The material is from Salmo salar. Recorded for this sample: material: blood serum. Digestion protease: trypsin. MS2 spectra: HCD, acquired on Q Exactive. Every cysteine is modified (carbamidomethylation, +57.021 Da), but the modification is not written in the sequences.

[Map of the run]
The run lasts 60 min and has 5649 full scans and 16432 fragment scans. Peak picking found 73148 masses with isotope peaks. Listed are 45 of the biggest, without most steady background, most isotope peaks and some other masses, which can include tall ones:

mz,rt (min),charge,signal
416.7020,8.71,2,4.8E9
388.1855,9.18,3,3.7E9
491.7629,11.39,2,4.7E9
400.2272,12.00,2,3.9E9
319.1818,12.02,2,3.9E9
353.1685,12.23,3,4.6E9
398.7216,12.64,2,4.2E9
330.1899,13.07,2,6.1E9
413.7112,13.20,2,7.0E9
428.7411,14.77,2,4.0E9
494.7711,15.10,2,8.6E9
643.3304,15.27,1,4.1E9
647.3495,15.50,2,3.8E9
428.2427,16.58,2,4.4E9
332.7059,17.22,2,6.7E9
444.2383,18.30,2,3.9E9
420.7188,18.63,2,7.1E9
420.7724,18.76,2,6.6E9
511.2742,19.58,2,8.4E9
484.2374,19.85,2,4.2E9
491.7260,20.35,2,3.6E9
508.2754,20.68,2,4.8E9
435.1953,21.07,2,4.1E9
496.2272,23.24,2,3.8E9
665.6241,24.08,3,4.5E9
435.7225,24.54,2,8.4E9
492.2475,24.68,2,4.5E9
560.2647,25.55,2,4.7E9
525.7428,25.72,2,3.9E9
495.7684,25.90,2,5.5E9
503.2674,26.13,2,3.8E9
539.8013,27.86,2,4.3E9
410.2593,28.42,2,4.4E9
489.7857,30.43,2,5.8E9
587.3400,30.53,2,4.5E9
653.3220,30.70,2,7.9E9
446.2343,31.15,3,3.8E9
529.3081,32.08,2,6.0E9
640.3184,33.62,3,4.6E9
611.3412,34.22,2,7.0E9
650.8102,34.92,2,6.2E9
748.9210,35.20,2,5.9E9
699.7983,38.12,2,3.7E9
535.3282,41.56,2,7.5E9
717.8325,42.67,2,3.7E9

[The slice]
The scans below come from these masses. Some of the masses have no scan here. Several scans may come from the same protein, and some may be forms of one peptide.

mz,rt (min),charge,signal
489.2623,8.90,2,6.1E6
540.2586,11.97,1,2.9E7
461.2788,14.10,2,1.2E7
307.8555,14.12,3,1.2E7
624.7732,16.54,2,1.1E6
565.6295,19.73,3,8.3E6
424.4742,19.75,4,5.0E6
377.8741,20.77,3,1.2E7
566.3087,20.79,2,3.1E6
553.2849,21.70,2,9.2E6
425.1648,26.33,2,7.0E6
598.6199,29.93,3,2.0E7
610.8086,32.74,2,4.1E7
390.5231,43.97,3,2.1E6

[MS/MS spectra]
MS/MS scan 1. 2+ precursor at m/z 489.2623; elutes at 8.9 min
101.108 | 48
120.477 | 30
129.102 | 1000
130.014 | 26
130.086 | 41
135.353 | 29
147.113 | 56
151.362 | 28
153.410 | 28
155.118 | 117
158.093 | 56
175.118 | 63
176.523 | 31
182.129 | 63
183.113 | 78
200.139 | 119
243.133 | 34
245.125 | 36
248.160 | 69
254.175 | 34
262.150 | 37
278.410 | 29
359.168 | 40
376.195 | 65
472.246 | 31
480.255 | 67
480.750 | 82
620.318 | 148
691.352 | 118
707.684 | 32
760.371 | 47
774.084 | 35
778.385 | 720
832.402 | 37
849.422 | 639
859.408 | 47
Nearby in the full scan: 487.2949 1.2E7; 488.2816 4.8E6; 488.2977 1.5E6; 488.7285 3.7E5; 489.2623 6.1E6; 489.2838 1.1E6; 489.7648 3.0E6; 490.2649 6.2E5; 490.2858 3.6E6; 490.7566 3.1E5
What it could be: {"KASAMLNSR": "99%"}
From: protein-glutamine gamma-glutamyltransferase (F13A, C0H9Z9)
Ion assignments:
a1	101.11
y1-NH3	158.09
y1	175.12
b2-H2O	182.13
b2-NH3	183.11
b2	200.14
b5++	245.13
y2	262.15
y3-NH3	359.17
y3	376.20
y4-NH3	472.25
p-H2O++	480.26
p-NH3++	480.75
y5	620.32
y6	691.35
y7-H2O	760.37
y7	778.39
y8-NH3	832.40
y8	849.42

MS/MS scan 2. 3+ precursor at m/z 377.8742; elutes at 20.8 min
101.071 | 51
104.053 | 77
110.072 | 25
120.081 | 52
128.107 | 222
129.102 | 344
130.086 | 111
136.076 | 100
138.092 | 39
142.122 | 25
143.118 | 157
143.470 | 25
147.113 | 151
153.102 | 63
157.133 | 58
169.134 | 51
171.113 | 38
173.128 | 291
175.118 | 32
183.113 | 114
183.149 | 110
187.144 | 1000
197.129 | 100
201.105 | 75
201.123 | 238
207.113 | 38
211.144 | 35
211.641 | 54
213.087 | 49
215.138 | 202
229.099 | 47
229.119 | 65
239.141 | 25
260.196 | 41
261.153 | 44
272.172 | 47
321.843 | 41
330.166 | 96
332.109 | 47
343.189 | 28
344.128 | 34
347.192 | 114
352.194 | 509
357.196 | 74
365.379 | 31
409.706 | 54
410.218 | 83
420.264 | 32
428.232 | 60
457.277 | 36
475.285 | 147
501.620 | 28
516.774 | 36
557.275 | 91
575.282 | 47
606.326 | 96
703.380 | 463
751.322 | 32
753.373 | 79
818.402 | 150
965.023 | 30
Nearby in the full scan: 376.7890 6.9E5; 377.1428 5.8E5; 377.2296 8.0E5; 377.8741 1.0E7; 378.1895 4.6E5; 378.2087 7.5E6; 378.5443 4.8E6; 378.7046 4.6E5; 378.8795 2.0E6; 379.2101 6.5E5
What it could be: {"VTLDPMKAEK": "99%"}
From: protein-glutamine gamma-glutamyltransferase (F13A, C0H9Z9)
Ion assignments:
M immonium	104.05
y1-H2O	129.10
y1-NH3	130.09
y1	147.11
a2	173.13
b2-H2O	183.11
internal TL-CO	187.14
internal TL-H2O	197.13
internal PM-CO	201.11
b2	201.12
internal DP	213.09
internal TL	215.14
internal PM	229.10
internal LD	229.12
y3-NH3	330.17
y6-H2O++	343.19
internal DPM	344.13
y3	347.19
y6++	352.19
internal PMK	357.20
y7++	409.71
internal PMKA	428.23
y4-H2O	457.28
y4	475.29
y9++	516.77
internal PMKAE	557.28
y5	606.33
y6	703.38
y7	818.40

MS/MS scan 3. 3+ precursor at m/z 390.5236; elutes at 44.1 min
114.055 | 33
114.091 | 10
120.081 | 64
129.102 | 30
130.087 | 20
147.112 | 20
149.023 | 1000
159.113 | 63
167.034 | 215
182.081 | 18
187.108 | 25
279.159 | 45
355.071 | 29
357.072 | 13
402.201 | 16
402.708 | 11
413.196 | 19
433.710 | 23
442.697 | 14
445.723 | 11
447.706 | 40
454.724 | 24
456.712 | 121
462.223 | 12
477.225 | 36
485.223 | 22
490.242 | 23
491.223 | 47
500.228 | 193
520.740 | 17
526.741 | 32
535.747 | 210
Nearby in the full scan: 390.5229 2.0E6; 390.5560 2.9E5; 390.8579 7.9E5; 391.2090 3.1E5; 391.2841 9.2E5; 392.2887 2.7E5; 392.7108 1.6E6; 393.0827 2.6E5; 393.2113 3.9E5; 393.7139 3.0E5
What it could be: {"VTLDPMKAEK with a calcium ion in place of two protons (+37.947 Da) (unlocalised)": "40%", "ISDSMRADFK": "5%"}
From: protein-glutamine gamma-glutamyltransferase (F13A, C0H9Z9), if the peptide is right
Ion assignments for the first candidate:
y1-H2O	129.10
y1-NH3	130.09
y1	147.11
b8++	447.71
y8++	485.22
y9-H2O++	526.74
y9++	535.75

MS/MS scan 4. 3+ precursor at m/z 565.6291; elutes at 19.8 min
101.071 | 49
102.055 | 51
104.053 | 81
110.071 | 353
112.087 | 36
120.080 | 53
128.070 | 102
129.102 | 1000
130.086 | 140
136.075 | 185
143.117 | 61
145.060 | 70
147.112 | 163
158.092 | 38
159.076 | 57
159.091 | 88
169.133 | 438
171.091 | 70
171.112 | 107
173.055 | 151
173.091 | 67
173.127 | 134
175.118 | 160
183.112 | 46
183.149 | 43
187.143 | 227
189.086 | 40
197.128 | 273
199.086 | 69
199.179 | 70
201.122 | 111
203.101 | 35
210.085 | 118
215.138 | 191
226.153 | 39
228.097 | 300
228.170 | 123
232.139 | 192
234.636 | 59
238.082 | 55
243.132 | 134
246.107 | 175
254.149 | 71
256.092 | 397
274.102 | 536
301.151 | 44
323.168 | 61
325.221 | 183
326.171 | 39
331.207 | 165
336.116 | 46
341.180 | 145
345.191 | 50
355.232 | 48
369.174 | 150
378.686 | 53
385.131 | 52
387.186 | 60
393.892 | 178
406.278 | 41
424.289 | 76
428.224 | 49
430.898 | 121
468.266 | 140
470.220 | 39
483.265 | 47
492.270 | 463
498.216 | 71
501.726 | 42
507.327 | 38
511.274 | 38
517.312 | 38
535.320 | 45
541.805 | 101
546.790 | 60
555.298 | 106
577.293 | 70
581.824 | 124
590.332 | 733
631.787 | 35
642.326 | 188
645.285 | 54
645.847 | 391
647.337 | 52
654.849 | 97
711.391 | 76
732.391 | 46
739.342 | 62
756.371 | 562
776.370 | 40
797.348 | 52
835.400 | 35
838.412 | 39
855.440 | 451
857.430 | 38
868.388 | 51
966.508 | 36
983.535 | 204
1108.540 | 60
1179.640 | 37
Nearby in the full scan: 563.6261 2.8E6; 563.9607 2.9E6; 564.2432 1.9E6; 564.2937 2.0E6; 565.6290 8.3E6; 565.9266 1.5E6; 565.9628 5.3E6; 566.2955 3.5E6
What it could be: {"DGTLEPVKVNSSHVGR": "99%"}
From: protein-glutamine gamma-glutamyltransferase (F13A, C0H9Z9)
Ion assignments:
E immonium	102.06
H immonium	110.07
R-NH3 immonium	112.09
a2	145.06
y1-NH3	158.09
internal GT	159.08
internal PV-CO	169.13
b2	173.06
y1	175.12
internal TL-CO	187.14
internal PV	197.13
internal TL	215.14
internal VK	228.17
y2	232.14
y4++	234.64
internal LE	243.13
a3	246.11
b3-H2O	256.09
b3	274.10
internal VNS	301.15
internal PVK	325.22
internal EPV	326.17
y3	331.21
b4-H2O	369.17
y7++	378.69
b4	387.19
internal PVKV	424.29
y8++	428.22
y4	468.27
y9-H2O++	483.27
y9++	492.27
b5-H2O	498.22
y10++	541.81
y5	555.30
y11-NH3++	581.82
y11++	590.33
y6	642.33
y12-H2O++	645.85
y12++	654.85
y13++	711.39
y7-NH3	739.34
y7	756.37
y8-NH3	838.41
y8	855.44
y9-NH3	966.51
y9	983.54

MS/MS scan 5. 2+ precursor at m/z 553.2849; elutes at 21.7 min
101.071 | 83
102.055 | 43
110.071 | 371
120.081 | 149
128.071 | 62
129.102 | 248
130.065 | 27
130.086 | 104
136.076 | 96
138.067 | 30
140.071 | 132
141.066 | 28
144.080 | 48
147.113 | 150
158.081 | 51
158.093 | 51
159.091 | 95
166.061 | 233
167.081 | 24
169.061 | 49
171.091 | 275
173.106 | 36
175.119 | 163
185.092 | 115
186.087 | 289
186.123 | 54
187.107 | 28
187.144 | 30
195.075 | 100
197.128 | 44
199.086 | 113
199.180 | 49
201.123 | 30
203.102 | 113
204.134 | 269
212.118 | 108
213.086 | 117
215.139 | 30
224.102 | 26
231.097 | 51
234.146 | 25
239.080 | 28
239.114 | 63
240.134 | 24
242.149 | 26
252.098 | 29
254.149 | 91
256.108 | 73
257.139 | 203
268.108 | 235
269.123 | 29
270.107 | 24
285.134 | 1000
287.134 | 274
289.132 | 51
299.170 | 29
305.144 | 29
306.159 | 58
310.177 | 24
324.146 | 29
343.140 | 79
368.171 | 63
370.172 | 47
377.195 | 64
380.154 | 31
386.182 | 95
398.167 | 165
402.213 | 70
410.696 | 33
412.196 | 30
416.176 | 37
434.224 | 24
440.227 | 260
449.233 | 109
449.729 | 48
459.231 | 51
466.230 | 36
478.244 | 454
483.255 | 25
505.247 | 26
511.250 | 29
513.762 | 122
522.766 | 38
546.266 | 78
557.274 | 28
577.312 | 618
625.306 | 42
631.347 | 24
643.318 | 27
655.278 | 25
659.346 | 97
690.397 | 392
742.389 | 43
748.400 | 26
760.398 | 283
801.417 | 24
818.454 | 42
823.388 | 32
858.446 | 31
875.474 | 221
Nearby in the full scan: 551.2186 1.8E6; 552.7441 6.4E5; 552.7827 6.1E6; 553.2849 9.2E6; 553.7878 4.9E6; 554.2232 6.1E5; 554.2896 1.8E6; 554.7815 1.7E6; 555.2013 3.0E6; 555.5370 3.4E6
What it could be: {"ETGQIVTAMR": "99%"}
From: protein-glutamine gamma-glutamyltransferase (F13A, C0H9Z9)
Ion assignments:
Q immonium	101.07
a1	102.06
y1-NH3	158.09
y1	175.12
a2	203.10
b2-H2O	213.09
b2	231.10
internal TGQ-H2O	269.12
b3-H2O	270.11
internal TGQ	287.13
y2-NH3	289.13
internal GQI	299.17
y2	306.16
y3	377.20
b4-H2O	398.17
b4	416.18
y4	478.24
b5-H2O	511.25
y5	577.31
y6	690.40
y7	818.45
y8-NH3	858.45
y8	875.47

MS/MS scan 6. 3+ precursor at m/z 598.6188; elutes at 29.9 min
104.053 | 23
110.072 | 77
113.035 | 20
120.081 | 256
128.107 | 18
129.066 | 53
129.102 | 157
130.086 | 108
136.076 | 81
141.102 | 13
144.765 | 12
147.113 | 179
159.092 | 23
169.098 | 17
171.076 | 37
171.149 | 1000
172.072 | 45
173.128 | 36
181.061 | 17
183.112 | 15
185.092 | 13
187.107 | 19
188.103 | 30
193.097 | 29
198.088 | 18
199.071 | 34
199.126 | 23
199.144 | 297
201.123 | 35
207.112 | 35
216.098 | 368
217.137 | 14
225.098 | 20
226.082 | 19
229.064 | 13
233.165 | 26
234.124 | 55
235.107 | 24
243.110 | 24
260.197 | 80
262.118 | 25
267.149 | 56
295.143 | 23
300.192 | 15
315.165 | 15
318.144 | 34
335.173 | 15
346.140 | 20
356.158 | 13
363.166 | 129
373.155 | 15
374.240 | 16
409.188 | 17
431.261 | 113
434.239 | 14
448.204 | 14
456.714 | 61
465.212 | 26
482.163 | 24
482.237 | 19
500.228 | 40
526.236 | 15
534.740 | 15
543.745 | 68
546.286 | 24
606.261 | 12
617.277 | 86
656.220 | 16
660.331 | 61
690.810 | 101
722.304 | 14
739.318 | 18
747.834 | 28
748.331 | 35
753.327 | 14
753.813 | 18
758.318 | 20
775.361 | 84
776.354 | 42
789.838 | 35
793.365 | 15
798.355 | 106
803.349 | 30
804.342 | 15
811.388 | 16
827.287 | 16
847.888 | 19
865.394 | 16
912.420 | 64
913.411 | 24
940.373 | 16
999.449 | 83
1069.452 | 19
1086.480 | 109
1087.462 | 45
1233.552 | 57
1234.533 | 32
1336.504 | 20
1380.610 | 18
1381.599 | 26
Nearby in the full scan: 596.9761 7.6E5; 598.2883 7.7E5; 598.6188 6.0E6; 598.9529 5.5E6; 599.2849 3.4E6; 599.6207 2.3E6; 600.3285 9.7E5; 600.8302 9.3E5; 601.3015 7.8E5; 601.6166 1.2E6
What it could be: {"VVTNFFSSHDNDGNLK": "99%"}
From: protein-glutamine gamma-glutamyltransferase (F13A, C0H9Z9)
Ion assignments:
H immonium	110.07
F immonium	120.08
y1-H2O	129.10
y1-NH3	130.09
y1	147.11
a2	171.15
internal GN	172.07
internal VT-CO	173.13
internal VT-H2O	183.11
internal TN-CO	188.10
internal TN-H2O	198.09
b2	199.14
internal VT	201.12
internal FS-CO	207.11
internal TN	216.10
internal SH	225.10
internal NF-CO	234.12
internal FS	235.11
y2	260.20
internal NF	262.12
internal FF-CO	267.15
internal FF	295.14
b3	300.19
internal VTN	315.17
internal TNF	363.17
y3	374.24
internal NFF	409.19
y4	431.26
y8-NH3++	448.20
y8++	456.71
internal HDND	482.16
y9++	500.23
y10-H2O++	534.74
y10++	543.75
y5	546.29
y11++	617.28
y6	660.33
y12++	690.81
y13-NH3++	739.32
y13++	747.83
y13++ M+1	748.33
y7	775.36
y14-NH3++	789.84
y14++	798.36
y15++	847.89
y8	912.42
y9	999.45
y10-NH3	1069.45
y10	1086.48
y11	1233.55
y12	1380.61

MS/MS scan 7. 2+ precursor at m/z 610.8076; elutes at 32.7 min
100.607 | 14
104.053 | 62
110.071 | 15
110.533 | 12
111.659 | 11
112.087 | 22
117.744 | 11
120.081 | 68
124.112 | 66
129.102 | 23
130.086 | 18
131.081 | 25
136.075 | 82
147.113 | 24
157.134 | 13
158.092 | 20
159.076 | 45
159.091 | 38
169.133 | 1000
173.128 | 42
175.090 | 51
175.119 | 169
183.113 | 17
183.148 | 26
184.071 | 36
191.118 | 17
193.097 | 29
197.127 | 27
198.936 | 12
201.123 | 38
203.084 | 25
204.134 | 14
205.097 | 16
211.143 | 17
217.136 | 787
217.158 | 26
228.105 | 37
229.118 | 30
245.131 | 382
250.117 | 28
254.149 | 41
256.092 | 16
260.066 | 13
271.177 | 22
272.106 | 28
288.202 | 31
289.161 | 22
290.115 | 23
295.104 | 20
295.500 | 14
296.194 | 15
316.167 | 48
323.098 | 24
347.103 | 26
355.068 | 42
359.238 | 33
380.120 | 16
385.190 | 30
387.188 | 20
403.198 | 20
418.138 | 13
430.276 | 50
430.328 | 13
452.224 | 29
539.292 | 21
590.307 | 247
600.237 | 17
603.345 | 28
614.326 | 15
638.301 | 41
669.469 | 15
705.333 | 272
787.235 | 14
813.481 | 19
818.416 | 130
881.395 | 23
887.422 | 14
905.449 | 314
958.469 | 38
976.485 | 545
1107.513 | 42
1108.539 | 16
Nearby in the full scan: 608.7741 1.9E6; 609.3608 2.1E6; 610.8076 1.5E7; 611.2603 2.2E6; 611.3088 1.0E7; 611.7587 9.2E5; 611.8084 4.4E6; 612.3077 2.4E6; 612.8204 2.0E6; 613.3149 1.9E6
What it could be: {"LMASLDCAALR": "99%"}
From: protein-glutamine gamma-glutamyltransferase (F13A, C0H9Z9)
Ion assignments:
M immonium	104.05
R-NH3 immonium	112.09
internal AS-CO	131.08
y1-NH3	158.09
internal AS	159.08
internal SL-CO	173.13
internal MA-CO	175.09
y1	175.12
internal SL-H2O	183.11
internal SL	201.12
internal MA	203.08
a2	217.14
internal LD	229.12
b2	245.13
y2-NH3	271.18
internal MAS-H2O	272.11
y2	288.20
internal MAS	290.12
b3	316.17
internal DCA	347.10
y3	359.24
b4-H2O	385.19
internal ASLD	387.19
b4	403.20
internal DCAA	418.14
y4	430.28
y5	590.31
y6	705.33
y7	818.42
y8	905.45
y9-H2O	958.47
y9	976.49

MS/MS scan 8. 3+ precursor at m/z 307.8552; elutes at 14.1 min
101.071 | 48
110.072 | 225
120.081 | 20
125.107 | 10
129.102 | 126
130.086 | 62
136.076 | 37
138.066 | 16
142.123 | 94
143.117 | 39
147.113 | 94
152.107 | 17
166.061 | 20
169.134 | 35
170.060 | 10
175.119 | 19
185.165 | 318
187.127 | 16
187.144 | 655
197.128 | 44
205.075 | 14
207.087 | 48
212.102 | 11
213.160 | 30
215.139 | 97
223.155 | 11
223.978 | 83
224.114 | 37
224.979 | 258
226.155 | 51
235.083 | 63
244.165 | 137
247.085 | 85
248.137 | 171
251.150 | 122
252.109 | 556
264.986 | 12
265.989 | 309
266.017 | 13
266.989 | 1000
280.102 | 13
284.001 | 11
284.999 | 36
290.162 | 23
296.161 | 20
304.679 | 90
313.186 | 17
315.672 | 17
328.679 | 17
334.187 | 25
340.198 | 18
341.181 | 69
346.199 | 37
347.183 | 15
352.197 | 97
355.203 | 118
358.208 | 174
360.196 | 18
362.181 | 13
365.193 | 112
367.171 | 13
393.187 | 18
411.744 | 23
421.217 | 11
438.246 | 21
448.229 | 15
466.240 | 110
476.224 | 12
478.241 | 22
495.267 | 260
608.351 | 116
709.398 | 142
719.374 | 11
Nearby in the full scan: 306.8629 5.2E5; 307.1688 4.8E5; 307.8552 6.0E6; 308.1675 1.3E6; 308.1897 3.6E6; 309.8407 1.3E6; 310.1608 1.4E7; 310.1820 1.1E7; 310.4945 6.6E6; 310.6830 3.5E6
What it could be: {"VITLHNPK": "99%"}
From: protein-glutamine gamma-glutamyltransferase (F13A, C0H9Z9)
Ion assignments:
H immonium	110.07
y1-H2O	129.10
y1-NH3	130.09
y1	147.11
a2	185.17
b2	213.16
y2-H2O	226.16
y2	244.17
y4++	248.14
y5++	304.68
internal TLH-H2O	334.19
y3-H2O	340.20
y3-NH3	341.18
y6-H2O++	346.20
internal TLH	352.20
y6++	355.20
y3	358.21
internal LHN	365.19
y7++	411.74
internal TLHN	466.24
y4-NH3	478.24
y4	495.27
y5	608.35
y6	709.40

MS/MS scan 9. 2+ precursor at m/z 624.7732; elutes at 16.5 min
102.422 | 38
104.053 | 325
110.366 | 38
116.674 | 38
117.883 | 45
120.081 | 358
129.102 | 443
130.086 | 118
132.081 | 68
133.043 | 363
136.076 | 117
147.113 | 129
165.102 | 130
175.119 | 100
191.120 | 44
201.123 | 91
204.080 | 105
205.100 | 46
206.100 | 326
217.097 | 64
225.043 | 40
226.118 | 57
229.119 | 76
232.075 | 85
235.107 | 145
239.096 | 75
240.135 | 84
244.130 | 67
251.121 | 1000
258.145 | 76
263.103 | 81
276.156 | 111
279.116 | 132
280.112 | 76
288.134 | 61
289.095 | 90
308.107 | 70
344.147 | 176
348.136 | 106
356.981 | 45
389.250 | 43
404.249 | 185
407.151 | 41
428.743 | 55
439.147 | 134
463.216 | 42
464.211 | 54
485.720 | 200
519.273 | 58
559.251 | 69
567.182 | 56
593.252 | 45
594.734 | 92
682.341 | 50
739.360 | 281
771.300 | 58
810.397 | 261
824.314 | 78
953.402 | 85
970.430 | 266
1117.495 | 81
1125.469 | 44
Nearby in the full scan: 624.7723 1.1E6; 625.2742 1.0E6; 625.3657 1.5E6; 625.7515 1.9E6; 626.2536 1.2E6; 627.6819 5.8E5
What it could be: {"MFCAGYDKEK": "99%"}
From: coagulation factor Xa (f10, A0A1S3MXE9)
Ion assignments:
M immonium	104.05
F immonium	120.08
y1-H2O	129.10
y1-NH3	130.09
C(cam) immonium	133.04
Y immonium	136.08
y1	147.11
internal CA-CO	204.08
internal CA	232.08
internal DK	244.13
a2	251.12
y2-H2O	258.15
y2	276.16
b2	279.12
internal FC-CO	280.11
internal CAG	289.10
internal FC	308.11
y3	404.25
b3	439.15
internal GYDK	464.21
y8++	485.72
y4	519.27
y9++	559.25
y5	682.34
y6	739.36
y7	810.40
y8-NH3	953.40
y8	970.43
y9	1117.50

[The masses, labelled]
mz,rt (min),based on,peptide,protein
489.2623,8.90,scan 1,KASAMLNSR,F13A
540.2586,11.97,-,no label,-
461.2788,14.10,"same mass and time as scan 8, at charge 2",VITLHNPK,F13A
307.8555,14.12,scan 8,VITLHNPK,F13A
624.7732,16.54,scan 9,MFCAGYDKEK,f10
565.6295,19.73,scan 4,DGTLEPVKVNSSHVGR,F13A
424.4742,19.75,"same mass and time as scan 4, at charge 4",DGTLEPVKVNSSHVGR,F13A
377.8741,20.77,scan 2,VTLDPMKAEK,F13A
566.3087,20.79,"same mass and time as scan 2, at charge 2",VTLDPMKAEK,F13A
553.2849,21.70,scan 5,ETGQIVTAMR,F13A
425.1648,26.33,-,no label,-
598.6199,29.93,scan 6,VVTNFFSSHDNDGNLK,F13A
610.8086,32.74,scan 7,LMASLDCAALR,F13A
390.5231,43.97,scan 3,"VTLDPMKAEK plus a calcium ion in place of two protons (+37.947 Da), site not determined (only a guess)","F13A, if the peptide is right"

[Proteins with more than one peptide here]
- Scans 1, 2, 4, 5, 6, 7 and 8: 7 peptides of protein-glutamine gamma-glutamyltransferase (F13A, C0H9Z9). These scans cover residues 269-277, 342-357, 456-471, 580-589, 619-636 and 710-720 of its 732 residues. Scan 3 may belong here too.